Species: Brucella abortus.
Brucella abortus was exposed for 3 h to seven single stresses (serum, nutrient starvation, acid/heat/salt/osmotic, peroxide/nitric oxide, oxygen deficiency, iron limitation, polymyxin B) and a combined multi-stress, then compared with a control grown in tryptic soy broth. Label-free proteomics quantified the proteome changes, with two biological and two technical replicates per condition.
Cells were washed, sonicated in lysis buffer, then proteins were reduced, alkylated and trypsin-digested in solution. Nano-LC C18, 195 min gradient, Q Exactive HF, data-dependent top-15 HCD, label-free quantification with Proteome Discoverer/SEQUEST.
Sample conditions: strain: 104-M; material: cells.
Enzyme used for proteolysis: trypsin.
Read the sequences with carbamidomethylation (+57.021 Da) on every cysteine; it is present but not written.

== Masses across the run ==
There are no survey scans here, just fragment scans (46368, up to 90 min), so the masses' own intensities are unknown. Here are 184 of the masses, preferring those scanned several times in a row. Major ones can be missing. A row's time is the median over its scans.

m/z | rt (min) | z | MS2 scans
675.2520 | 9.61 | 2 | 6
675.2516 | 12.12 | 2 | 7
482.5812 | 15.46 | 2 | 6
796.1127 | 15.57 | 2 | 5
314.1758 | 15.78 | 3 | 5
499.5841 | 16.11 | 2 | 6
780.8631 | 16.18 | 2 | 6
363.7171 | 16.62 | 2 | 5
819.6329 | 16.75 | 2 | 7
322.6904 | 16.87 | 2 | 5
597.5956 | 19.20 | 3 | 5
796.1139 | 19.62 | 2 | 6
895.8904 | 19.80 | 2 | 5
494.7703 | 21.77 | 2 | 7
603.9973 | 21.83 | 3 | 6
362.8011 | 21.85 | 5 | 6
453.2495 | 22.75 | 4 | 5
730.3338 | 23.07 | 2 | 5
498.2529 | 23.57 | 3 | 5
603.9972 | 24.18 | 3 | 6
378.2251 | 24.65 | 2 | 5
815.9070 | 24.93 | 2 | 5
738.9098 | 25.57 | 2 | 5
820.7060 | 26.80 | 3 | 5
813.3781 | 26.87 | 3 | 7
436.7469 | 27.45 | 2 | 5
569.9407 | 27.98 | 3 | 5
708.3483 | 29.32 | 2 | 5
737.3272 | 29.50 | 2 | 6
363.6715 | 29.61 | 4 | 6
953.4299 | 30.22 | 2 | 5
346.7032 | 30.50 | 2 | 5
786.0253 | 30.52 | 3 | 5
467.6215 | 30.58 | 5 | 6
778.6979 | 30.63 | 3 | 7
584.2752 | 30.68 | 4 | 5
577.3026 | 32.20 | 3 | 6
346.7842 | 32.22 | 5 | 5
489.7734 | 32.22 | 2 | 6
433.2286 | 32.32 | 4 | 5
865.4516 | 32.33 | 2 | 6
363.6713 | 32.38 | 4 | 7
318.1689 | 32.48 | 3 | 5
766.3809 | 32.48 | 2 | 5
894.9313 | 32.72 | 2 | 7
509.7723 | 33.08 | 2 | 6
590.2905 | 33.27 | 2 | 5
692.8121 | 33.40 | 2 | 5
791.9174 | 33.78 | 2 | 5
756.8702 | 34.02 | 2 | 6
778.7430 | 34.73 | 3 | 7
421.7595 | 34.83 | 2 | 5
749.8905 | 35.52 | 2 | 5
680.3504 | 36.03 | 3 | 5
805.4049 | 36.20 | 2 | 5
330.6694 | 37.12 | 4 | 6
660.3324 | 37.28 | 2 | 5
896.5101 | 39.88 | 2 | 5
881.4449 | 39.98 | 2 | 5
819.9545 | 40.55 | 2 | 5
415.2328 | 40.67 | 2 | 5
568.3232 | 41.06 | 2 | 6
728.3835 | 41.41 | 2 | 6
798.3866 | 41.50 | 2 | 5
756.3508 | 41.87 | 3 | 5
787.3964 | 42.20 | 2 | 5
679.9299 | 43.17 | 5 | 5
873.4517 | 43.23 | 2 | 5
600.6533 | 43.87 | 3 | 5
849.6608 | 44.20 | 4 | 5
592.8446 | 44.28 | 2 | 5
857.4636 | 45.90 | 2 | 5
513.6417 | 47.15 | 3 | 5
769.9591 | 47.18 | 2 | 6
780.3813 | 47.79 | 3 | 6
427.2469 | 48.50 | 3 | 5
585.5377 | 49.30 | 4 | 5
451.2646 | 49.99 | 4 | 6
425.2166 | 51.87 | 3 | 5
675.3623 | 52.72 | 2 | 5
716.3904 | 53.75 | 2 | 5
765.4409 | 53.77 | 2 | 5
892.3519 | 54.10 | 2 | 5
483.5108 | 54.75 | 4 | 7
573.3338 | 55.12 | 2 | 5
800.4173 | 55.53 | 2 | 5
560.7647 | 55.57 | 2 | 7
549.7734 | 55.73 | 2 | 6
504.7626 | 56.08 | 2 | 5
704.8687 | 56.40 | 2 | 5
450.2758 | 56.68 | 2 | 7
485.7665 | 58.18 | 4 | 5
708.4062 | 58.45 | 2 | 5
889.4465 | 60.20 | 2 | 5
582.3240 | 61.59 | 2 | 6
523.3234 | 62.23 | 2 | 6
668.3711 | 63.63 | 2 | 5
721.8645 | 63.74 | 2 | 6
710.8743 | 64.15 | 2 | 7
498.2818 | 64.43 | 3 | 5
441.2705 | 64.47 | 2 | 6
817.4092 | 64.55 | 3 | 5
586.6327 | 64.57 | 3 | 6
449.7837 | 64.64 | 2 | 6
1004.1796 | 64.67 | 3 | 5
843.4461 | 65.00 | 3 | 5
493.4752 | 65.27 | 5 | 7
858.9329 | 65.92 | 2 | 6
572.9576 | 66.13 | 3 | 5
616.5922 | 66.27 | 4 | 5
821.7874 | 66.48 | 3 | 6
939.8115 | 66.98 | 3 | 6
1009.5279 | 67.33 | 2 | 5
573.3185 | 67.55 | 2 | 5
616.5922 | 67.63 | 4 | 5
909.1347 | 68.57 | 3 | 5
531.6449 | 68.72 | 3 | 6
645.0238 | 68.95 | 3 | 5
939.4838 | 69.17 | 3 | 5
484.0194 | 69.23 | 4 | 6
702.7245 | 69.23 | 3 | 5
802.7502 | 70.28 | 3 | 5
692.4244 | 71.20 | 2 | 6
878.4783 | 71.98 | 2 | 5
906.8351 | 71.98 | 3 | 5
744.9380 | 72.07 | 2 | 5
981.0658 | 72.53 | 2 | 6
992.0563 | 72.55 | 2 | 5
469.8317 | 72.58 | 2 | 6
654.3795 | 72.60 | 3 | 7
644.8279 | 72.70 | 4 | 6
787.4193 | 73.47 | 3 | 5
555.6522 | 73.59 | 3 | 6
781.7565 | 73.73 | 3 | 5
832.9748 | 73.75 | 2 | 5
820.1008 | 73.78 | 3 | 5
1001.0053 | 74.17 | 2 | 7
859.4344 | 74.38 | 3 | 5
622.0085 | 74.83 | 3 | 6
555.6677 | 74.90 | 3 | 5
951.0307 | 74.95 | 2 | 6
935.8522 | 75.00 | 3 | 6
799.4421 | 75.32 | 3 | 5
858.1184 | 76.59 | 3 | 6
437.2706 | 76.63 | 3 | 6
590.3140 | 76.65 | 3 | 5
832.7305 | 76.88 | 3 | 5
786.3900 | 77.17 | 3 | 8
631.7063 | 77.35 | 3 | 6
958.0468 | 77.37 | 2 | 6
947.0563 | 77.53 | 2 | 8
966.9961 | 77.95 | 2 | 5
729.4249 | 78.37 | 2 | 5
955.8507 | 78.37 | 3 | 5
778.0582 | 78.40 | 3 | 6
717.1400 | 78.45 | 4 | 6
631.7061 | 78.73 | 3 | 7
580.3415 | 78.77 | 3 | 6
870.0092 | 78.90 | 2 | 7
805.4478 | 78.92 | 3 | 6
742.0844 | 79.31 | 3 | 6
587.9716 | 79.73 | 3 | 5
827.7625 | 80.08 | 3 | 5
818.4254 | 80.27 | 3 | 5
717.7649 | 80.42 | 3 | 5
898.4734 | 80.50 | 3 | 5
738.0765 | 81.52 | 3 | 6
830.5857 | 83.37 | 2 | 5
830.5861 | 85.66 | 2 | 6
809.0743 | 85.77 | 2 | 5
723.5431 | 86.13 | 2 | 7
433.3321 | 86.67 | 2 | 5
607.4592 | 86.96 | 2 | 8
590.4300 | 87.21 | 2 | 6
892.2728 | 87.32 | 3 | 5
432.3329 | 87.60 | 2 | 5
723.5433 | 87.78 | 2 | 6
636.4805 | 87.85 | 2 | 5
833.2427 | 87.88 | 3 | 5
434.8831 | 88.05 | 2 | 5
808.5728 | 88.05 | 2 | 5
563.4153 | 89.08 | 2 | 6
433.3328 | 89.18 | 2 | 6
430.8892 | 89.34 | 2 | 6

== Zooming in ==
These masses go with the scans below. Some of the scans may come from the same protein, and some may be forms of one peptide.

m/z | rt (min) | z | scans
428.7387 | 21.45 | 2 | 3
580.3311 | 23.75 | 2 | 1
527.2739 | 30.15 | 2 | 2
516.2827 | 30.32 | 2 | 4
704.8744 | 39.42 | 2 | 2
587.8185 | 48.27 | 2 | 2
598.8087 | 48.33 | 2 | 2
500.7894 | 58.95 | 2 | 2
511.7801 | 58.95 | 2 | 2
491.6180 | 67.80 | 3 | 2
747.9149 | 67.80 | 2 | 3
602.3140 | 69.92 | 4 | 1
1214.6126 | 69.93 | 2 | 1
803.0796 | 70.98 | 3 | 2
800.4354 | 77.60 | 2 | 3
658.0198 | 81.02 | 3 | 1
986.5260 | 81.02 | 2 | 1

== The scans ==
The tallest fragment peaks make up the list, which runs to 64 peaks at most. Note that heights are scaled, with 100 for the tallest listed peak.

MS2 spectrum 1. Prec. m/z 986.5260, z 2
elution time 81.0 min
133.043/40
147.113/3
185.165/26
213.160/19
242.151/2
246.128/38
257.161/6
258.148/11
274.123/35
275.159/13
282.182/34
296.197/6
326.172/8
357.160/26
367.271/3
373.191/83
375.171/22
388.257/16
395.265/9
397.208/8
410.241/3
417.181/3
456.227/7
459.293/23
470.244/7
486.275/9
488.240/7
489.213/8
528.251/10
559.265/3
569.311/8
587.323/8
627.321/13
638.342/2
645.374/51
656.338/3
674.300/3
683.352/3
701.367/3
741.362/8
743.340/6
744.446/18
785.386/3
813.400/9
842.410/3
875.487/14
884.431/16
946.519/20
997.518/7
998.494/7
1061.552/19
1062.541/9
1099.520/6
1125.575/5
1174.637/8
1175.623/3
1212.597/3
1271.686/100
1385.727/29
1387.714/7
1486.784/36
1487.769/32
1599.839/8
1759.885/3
Call: VICITNPLDAMVWALQK
How sure: very high, 99%
Peak labels: 147.11: y1; 388.26: y3; 459.29: y4; 645.37: y5; 744.45: y6; 875.49: y7; 946.52: y8; 1061.55: y9; 1174.64: y10; 1271.69: y11; 1385.73: y12; 1486.78: y13; 1759.89: y15; 213.16: b2; 373.19: b3; 486.28: b4; 587.32: b5; 701.37: b6; 257.16: y2-H2O; 258.15: y2-NH3; 569.31: b5-H2O; 683.35: b6-H2O; 185.17: a2; 242.15: int(LQ); 246.13: int(IC-CO); 274.12: int(IC); 326.17: int(PLD); 357.16: int(CIT-H2O); 375.17: int(CIT); 397.21: int(PLDA); 417.18: int(DAMV); 489.21: int(CITN); 528.25: int(PLDAM); 627.32: int(PLDAMV); 133.04: immonium C(cam)

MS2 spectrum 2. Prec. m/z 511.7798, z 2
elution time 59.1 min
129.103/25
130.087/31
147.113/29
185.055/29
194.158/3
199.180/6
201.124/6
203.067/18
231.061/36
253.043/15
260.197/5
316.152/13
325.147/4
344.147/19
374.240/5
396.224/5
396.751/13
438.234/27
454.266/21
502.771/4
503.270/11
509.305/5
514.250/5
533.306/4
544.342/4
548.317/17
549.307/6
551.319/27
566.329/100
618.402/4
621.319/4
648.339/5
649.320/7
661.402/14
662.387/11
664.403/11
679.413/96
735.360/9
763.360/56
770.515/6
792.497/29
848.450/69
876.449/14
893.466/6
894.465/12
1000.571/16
Call: no peptide assigned

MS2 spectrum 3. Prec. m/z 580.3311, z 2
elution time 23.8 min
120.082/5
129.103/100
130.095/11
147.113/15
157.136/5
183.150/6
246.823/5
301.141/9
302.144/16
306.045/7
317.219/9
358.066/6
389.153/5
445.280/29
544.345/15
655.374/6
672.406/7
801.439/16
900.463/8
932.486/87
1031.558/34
Call: KVMEQVGAGIK
How sure: very high, 99%
Peak labels: 147.11: y1; 317.22: y3; 445.28: y5; 544.35: y6; 672.41: y7; 801.44: y8; 932.49: y9; 1031.56: y10; 900.46: b9; 129.10: y1-H2O; 655.37: y7-NH3

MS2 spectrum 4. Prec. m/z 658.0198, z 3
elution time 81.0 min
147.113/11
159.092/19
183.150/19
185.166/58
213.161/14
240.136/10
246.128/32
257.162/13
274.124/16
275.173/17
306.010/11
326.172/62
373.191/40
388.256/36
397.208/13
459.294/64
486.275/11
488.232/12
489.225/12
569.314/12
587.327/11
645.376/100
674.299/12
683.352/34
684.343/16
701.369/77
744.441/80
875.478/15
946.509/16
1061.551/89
The same neutral mass as scan 1, at another charge and at about the same time. The peaks in common include scan 1's y1, y3, y4, y5, y6, y7, y8 and y9.
Call: VICITNPLDAMVWALQK
How sure: very high, 99%
Peak labels: 147.11: y1; 275.17: y2; 388.26: y3; 459.29: y4; 645.38: y5; 744.44: y6; 875.48: y7; 946.51: y8; 1061.55: y9; 213.16: b2; 373.19: b3; 486.28: b4; 587.33: b5; 701.37: b6; 257.16: y2-H2O; 569.31: b5-H2O; 683.35: b6-H2O; 684.34: b6-NH3; 185.17: a2; 246.13: int(IC-CO); 274.12: int(IC); 326.17: int(PLD); 397.21: int(PLDA); 488.23: int(AMVW); 159.09: immonium W

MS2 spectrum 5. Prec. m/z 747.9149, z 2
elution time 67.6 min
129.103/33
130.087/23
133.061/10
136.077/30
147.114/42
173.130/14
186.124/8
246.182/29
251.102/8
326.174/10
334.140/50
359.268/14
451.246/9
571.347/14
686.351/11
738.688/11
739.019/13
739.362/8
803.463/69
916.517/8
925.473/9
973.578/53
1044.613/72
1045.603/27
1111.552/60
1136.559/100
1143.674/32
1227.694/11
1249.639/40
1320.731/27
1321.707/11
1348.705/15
Call: YSTVAGIPLPDLVK and a sodium ion in place of a proton (+21.982 Da), position not fixed by the fragments
How sure: high, 90%
Peak labels: 147.11: y1; 246.18: y2; 359.27: y3; 803.46: y7; 973.58: y9; 1044.61: y10; 1143.67: y11; 251.10: b2; 1136.56: b11; 1249.64: b12; 1348.71: b13; 129.10: y1-H2O; 130.09: y1-NH3; 1227.69: y12-NH3; 334.14: b3-H2O; 136.08: immonium Y

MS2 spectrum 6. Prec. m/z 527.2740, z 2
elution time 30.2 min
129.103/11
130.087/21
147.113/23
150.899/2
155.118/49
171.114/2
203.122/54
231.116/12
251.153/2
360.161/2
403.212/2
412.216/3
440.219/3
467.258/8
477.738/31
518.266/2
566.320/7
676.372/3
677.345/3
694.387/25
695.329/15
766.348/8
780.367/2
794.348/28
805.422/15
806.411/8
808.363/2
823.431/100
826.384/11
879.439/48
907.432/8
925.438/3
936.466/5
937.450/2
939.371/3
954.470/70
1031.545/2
Call: unknown

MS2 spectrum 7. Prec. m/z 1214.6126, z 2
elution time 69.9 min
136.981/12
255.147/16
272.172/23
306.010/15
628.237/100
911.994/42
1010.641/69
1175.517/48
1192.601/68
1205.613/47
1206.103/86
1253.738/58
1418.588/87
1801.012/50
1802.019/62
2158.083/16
Call: FTGANDYAAIEGADVVIVTAGVPR with a sodium ion in place of a proton (+21.982 Da) (unlocalised)
How sure: low, 40%
Close rivals: something unlisted, low, 60%
Peak labels: 272.17: y2; 1010.64: y10; 1253.74: y13; 1801.01: y18; 628.24: b6; 1175.52: b11; 1418.59: b14; 255.15: y2-NH3; 1205.61: prec-H2O^2; 1206.10: prec-NH3^2; 1802.02: y18 M+1

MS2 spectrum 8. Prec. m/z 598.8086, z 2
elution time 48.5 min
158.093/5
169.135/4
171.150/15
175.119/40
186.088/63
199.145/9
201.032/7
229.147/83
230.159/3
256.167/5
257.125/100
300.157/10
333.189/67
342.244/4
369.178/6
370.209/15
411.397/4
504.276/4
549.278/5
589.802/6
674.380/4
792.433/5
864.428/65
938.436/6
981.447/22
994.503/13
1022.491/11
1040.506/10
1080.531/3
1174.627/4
Call: no reliable match

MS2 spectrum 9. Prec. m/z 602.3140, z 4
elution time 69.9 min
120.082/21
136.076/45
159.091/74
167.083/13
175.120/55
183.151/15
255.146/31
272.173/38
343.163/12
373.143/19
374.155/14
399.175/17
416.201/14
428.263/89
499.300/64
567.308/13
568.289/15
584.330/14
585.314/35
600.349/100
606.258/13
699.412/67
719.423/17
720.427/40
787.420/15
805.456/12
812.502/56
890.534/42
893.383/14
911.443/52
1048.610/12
Call: FTGANDYAAIEGADVVIVTAGVPR
How sure: high, 90%
Peak labels: 175.12: y1; 272.17: y2; 428.26: y4; 499.30: y5; 600.35: y6; 699.41: y7; 812.50: y8; 606.26: b6; 255.15: y2-NH3; 893.38: b9-H2O; 343.16: int(GADV); 120.08: immonium F; 136.08: immonium Y

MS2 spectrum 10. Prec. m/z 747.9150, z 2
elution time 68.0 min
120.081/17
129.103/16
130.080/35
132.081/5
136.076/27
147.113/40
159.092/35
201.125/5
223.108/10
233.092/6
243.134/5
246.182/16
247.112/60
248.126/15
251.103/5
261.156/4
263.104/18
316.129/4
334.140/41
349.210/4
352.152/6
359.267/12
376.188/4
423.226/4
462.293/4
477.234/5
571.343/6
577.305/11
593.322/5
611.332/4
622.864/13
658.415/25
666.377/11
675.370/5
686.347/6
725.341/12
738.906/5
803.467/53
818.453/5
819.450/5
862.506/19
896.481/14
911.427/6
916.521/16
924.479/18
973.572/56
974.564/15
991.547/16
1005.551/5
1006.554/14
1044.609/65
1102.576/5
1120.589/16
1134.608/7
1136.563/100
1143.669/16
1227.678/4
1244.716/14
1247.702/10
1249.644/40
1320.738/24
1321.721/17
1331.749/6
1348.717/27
The same precursor as scan 5 and at about the same time. The peaks in common include that scan's b13, y1, y2, y3, y7, y9, y10 and y11.
Call: YSTVAGIPLPDLVK plus a sodium ion in place of a proton (+21.982 Da), site not determined
How sure: high, 90%
Peak labels: 147.11: y1; 246.18: y2; 359.27: y3; 593.32: y5; 803.47: y7; 973.57: y9; 1044.61: y10; 1143.67: y11; 1244.72: y12; 622.86: y12^2; 1331.75: y13; 666.38: y13^2; 251.10: b2; 352.15: b3; 1136.56: b11; 1249.64: b12; 1348.72: b13; 129.10: y1-H2O; 233.09: b2-H2O; 334.14: b3-H2O; 223.11: a2; 738.91: prec-H2O^2; 201.13: int(TV); 136.08: immonium Y

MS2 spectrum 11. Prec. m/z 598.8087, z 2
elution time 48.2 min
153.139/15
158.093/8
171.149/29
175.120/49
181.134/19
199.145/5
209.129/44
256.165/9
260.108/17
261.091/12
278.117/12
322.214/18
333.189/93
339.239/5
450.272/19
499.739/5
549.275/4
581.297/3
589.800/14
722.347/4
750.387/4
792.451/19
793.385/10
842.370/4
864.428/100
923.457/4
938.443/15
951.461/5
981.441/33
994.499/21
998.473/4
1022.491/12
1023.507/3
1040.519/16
Call: VVGMAGVLDSAR + a sodium ion in place of a proton (+21.982 Da) (site open)
How sure: high, 90%
Peak labels: 175.12: y1; 333.19: y3; 998.47: y10; 499.74: y10^2; 549.28: y11^2; 199.15: b2; 256.17: b3; 864.43: b9; 951.46: b10; 1022.49: b11; 158.09: y1-NH3; 722.35: y7-NH3; 793.39: y8-NH3; 981.44: y10-NH3; 181.13: b2-H2O; 171.15: a2; 994.50: a11; 589.80: prec-H2O^2; 260.11: int(GMA)

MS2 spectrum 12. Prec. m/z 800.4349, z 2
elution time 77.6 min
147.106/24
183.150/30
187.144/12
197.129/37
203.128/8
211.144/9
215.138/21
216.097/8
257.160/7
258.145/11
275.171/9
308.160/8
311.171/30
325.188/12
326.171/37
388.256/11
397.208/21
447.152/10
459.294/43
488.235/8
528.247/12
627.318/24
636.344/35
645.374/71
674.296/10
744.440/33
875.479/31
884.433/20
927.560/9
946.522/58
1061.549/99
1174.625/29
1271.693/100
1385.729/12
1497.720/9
Relative to scan 1, this peptide measures about 372.18 Da lighter. Shared peaks include that scan's y5, y6, y7, y8, y9, y10, y11 and y12. Shifted by that mass: that scan's b5 to 215.14 (b2 here).
Call: ITNPLDAMVWALQK
How sure: very high, 99%
Peak labels: 275.17: y2; 388.26: y3; 459.29: y4; 645.37: y5; 744.44: y6; 875.48: y7; 946.52: y8; 1061.55: y9; 1174.63: y10; 1271.69: y11; 636.34: y11^2; 1385.73: y12; 215.14: b2; 257.16: y2-H2O; 258.15: y2-NH3; 197.13: b2-H2O; 311.17: b3-H2O; 187.14: a2; 183.15: int(PL-CO); 211.14: int(PL); 216.10: int(TN); 325.19: int(NPL); 326.17: int(PLD); 397.21: int(PLDA); 488.24: int(AMVW); 528.25: int(PLDAM); 627.32: int(PLDAMV)

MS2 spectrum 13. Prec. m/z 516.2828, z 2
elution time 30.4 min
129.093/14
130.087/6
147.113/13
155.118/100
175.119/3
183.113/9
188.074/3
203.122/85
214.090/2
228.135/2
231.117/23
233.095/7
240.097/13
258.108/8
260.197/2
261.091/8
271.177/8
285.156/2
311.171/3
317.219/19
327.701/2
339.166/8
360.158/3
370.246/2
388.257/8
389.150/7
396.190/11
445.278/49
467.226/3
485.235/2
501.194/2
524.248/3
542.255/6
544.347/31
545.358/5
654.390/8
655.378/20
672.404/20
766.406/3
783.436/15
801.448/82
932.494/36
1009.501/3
Relative to scan 3, the neutral mass is about 128.10 Da lighter. Shared peaks include that scan's y1, y3, y5, y6, y7, y8 and y9.
Call: VMEQVGAGIK
How sure: very high, 99%
Peak labels: 147.11: y1; 260.20: y2; 317.22: y3; 388.26: y4; 445.28: y5; 544.35: y6; 672.40: y7; 801.45: y8; 932.49: y9; 231.12: b2; 360.16: b3; 130.09: y1-NH3; 370.25: y4-H2O; 655.38: y7-NH3; 783.44: y8-H2O; 203.12: a2; 228.14: int(QV); 233.10: int(ME-CO); 240.10: int(EQ-H2O); 258.11: int(EQ); 261.09: int(ME); 285.16: int(QVG); 389.15: int(MEQ)

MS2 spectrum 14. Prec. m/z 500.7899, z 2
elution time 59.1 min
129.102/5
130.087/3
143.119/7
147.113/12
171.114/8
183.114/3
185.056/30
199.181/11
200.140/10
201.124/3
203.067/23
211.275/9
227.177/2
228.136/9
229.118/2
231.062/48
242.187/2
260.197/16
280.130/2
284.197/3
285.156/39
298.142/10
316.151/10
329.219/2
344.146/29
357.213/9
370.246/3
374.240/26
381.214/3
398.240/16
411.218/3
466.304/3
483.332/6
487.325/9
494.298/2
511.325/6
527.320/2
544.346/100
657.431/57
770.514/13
Call: DDLLGINLK
How sure: very high, 99%
Peak labels: 147.11: y1; 260.20: y2; 374.24: y3; 487.33: y4; 544.35: y5; 657.43: y6; 329.22: y6^2; 770.51: y7; 231.06: b2; 344.15: b3; 129.10: y1-H2O; 130.09: y1-NH3; 242.19: y2-H2O; 357.21: y3-NH3; 527.32: y5-NH3; 203.07: a2; 316.15: a3; 143.12: int(LG-CO); 171.11: int(LG); 199.18: int(LL-CO); 200.14: int(IN-CO); 201.12: int(DL-CO); 227.18: int(LL); 228.14: int(IN); 229.12: int(DL); 284.20: int(LLG); 285.16: int(GIN); 398.24: int(LGIN)

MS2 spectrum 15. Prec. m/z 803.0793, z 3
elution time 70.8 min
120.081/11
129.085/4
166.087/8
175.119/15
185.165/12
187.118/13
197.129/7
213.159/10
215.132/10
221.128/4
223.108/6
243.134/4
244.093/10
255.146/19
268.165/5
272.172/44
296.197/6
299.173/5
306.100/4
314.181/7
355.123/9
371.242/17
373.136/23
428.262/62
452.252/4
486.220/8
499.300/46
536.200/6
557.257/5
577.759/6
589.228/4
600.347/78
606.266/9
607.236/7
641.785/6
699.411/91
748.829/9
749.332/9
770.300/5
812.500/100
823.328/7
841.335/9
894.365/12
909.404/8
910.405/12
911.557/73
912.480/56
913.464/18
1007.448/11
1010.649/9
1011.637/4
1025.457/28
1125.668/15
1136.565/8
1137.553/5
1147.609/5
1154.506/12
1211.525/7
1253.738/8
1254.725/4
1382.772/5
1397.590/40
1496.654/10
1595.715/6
Relative to scan 9, the neutral mass is about 0.99 Da heavier. Shared peaks include scan 9's y1, y2, y4, y5, y6, y7 and y8. Moved by the same mass: scan 9's b6 to 607.24.
Call: FTGAN[+0.9840]DYAAIEGADVVIVTAGVPR
How sure: high, 90%
Peak labels: 175.12: y1; 272.17: y2; 371.24: y3; 428.26: y4; 499.30: y5; 600.35: y6; 699.41: y7; 812.50: y8; 1125.67: y11; 1382.77: y14; 607.24: b6; 770.30: b7; 841.34: b8; 1025.46: b10; 1154.51: b11; 1211.53: b12; 1397.59: b14; 1496.65: b15; 1595.72: b16; 255.15: y2-NH3; 589.23: b6-H2O; 823.33: b8-H2O; 894.37: b9-H2O; 1007.45: b10-H2O; 221.13: a2; 185.17: int(VI-CO); 197.13: int(VP); 213.16: int(VI); 243.13: int(IE); 244.09: int(GAN[+0.9840]); 373.14: int(EGAD); 120.08: immonium F

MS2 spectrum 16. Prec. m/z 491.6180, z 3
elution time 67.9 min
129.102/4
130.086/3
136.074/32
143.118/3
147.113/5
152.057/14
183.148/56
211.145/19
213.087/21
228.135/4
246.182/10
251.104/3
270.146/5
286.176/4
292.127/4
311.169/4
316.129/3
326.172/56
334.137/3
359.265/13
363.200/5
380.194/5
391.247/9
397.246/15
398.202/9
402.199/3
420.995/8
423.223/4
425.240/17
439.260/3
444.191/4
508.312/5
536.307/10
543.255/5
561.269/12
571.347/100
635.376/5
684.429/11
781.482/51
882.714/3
Relative to scan 5, this peptide measures about 21.98 Da lighter. Shared peaks include that scan's b2, y1, y2 and y3. Moved by the same mass: that scan's y7 to 781.48.
Call: YSTVAGIPLPDLVK
How sure: very high, 99%
Peak labels: 147.11: y1; 246.18: y2; 359.27: y3; 571.35: y5; 286.18: y5^2; 684.43: y6; 781.48: y7; 391.25: y7^2; 251.10: b2; 129.10: y1-H2O; 130.09: y1-NH3; 334.14: b3-H2O; 561.27: b6-H2O; 183.15: int(IP-CO); 211.15: int(IP); 213.09: int(PD); 228.14: int(VAG); 326.17: int(LPD); 423.22: int(PLPD); 425.24: int(PDLV); 439.26: int(LPDL); 536.31: int(PLPDL); 635.38: int(PLPDLV); 136.07: immonium Y

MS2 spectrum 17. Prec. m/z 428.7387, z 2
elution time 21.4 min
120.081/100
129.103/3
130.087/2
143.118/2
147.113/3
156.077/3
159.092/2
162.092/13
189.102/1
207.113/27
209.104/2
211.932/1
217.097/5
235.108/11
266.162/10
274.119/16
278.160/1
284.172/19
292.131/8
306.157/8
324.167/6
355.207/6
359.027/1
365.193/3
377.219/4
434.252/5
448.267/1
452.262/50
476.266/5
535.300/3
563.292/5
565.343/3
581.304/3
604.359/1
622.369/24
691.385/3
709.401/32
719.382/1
Call: FSGLPAHK
How sure: very high, 99%
Peak labels: 147.11: y1; 284.17: y2; 355.21: y3; 452.26: y4; 565.34: y5; 622.37: y6; 709.40: y7; 235.11: b2; 292.13: b3; 129.10: y1-H2O; 130.09: y1-NH3; 266.16: y2-H2O; 434.25: y4-H2O; 691.39: y7-H2O; 217.10: b2-H2O; 274.12: b3-H2O; 207.11: a2; 209.10: int(AH); 306.16: int(PAH); 120.08: immonium F

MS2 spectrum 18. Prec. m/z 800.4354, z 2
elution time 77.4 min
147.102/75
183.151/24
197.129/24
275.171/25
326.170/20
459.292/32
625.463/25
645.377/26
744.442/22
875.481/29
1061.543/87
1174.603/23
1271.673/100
The same precursor as scan 12 and at about the same time. Recurring here: scan 12's y2, y4, y5, y6, y7, y9 and y11.
Call: ITNPLDAMVWALQK
How sure: very high, 99%
Peak labels: 275.17: y2; 459.29: y4; 645.38: y5; 744.44: y6; 875.48: y7; 1061.54: y9; 1271.67: y11; 197.13: b2-H2O; 326.17: int(PLD)

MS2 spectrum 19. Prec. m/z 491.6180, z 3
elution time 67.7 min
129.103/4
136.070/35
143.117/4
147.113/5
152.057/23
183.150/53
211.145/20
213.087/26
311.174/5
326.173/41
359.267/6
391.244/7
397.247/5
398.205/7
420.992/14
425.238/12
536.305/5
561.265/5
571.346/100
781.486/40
The same precursor as scan 16 and at about the same time. Shared peaks include that scan's y1, y3, y5, y7 and y7^2.
Call: YSTVAGIPLPDLVK
How sure: high, 90%
Peak labels: 147.11: y1; 359.27: y3; 571.35: y5; 781.49: y7; 391.24: y7^2; 129.10: y1-H2O; 561.27: b6-H2O; 326.17: int(LPD); 425.24: int(PDLV)

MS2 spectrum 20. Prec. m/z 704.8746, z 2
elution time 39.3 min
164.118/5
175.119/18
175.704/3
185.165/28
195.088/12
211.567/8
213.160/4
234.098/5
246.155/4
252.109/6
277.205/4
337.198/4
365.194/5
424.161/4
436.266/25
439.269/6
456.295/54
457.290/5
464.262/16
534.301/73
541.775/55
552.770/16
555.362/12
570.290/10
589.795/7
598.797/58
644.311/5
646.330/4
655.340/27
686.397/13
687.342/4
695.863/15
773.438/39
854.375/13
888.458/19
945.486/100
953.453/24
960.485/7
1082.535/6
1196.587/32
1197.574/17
Call: VLGGHGDSMVPLAR
How sure: very high, 99%
Peak labels: 175.12: y1; 246.16: y2; 456.30: y4; 555.36: y5; 686.40: y6; 773.44: y7; 888.46: y8; 945.49: y9; 1082.54: y10; 541.78: y10^2; 570.29: y11^2; 1196.59: y12; 598.80: y12^2; 655.34: y13^2; 213.16: b2; 464.26: b5; 854.38: b9; 953.45: b10; 439.27: y4-NH3; 589.80: y12-H2O^2; 646.33: y13-H2O^2; 185.17: a2; 436.27: a5; 695.86: prec-H2O^2; 195.09: int(GH); 252.11: int(GGH); 365.19: int(LGGH)

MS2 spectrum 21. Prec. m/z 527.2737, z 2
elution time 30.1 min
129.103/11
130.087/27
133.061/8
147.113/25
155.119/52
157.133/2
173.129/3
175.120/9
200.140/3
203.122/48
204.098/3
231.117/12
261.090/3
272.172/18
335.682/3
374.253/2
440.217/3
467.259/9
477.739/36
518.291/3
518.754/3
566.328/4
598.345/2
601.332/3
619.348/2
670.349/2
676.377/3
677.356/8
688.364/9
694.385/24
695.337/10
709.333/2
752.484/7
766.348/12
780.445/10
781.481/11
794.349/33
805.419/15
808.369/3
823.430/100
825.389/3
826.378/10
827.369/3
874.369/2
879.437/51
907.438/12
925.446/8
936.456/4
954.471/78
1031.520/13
Call: unidentified

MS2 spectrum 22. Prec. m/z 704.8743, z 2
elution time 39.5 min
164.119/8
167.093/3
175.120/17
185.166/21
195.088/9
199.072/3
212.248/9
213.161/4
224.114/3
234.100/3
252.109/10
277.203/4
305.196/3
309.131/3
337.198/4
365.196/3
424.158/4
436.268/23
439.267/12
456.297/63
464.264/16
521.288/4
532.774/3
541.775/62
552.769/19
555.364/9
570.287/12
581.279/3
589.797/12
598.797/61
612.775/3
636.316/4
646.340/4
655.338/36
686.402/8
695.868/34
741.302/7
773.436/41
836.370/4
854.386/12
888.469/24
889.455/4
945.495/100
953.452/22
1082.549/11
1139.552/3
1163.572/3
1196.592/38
Same precursor as scan 20 and at about the same time. Shared peaks include that scan's y8, y9, y10, y10^2, y11^2, y12, y12^2 and y13^2.
Call: VLGGHGDSMVPLAR
How sure: very high, 99%
Peak labels: 175.12: y1; 456.30: y4; 555.36: y5; 686.40: y6; 773.44: y7; 888.47: y8; 945.50: y9; 1082.55: y10; 541.78: y10^2; 1139.55: y11; 570.29: y11^2; 1196.59: y12; 598.80: y12^2; 655.34: y13^2; 213.16: b2; 464.26: b5; 521.29: b6; 636.32: b7; 854.39: b9; 953.45: b10; 439.27: y4-NH3; 532.77: y10-H2O^2; 589.80: y12-H2O^2; 646.34: y13-H2O^2; 836.37: b9-H2O; 185.17: a2; 436.27: a5; 695.87: prec-H2O^2; 167.09: int(GH-CO); 195.09: int(GH); 252.11: int(GGH); 309.13: int(GGHG); 365.20: int(LGGH)

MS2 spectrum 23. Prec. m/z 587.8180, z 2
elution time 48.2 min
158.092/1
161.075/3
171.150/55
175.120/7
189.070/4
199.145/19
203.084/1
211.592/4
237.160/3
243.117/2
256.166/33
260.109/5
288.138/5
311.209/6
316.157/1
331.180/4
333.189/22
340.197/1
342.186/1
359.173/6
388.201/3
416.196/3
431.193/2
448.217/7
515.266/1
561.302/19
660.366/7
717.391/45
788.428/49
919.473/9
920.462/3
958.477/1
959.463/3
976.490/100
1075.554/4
Compared with scan 11, this peptide measures about 21.98 Da lighter. Recurring here: scan 11's b2, b3, y1 and y3. Shifted by that mass: scan 11's y10 to 976.49.
Call: VVGMAGVLDSAR
How sure: very high, 99%
Peak labels: 175.12: y1; 333.19: y3; 448.22: y4; 561.30: y5; 660.37: y6; 717.39: y7; 788.43: y8; 919.47: y9; 976.49: y10; 1075.55: y11; 199.15: b2; 256.17: b3; 515.27: b6; 158.09: y1-NH3; 431.19: y4-NH3; 958.48: y10-H2O; 959.46: y10-NH3; 171.15: a2; 161.08: int(GM-CO); 189.07: int(GM); 203.08: int(MA); 260.11: int(GMA); 288.14: int(VGM); 359.17: int(VGMA)

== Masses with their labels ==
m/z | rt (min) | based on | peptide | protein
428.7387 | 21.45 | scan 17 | FSGLPAHK | mdh
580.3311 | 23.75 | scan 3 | KVMEQVGAGIK | mdh
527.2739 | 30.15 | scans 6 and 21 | no label | -
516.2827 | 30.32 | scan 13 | VMEQVGAGIK | mdh
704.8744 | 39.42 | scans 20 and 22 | VLGGHGDSMVPLAR | mdh
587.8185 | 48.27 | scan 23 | VVGMAGVLDSAR | mdh
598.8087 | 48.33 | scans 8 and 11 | VVGMAGVLDSAR + a sodium ion in place of a proton (+21.982 Da) (site open) | mdh
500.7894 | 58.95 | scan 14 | DDLLGINLK | mdh
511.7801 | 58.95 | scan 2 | no label | -
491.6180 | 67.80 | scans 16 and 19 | YSTVAGIPLPDLVK | mdh
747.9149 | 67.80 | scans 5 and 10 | YSTVAGIPLPDLVK plus a sodium ion in place of a proton (+21.982 Da), site not determined | mdh
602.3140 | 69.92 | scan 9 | FTGANDYAAIEGADVVIVTAGVPR | mdh
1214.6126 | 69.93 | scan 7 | FTGANDYAAIEGADVVIVTAGVPR + a sodium ion in place of a proton (+21.982 Da) (site open) (only a guess) | mdh, if the peptide is right
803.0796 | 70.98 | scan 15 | FTGAN[+0.9840]DYAAIEGADVVIVTAGVPR | mdh
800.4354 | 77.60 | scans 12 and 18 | ITNPLDAMVWALQK | mdh
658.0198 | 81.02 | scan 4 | VICITNPLDAMVWALQK | mdh
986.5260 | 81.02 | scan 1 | VICITNPLDAMVWALQK | mdh

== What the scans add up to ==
- Scans 1, 3, 4, 5, 9, 10, 11, 12, 13, 14, 15, 16, 17, 18, 19, 20, 22 and 23: 10 peptides of Malate dehydrogenase (mdh, Q57AX1). These scans cover residues 60-83, 90-108, 116-152 and 172-199 of its 320 residues. Scan 7 may belong here too.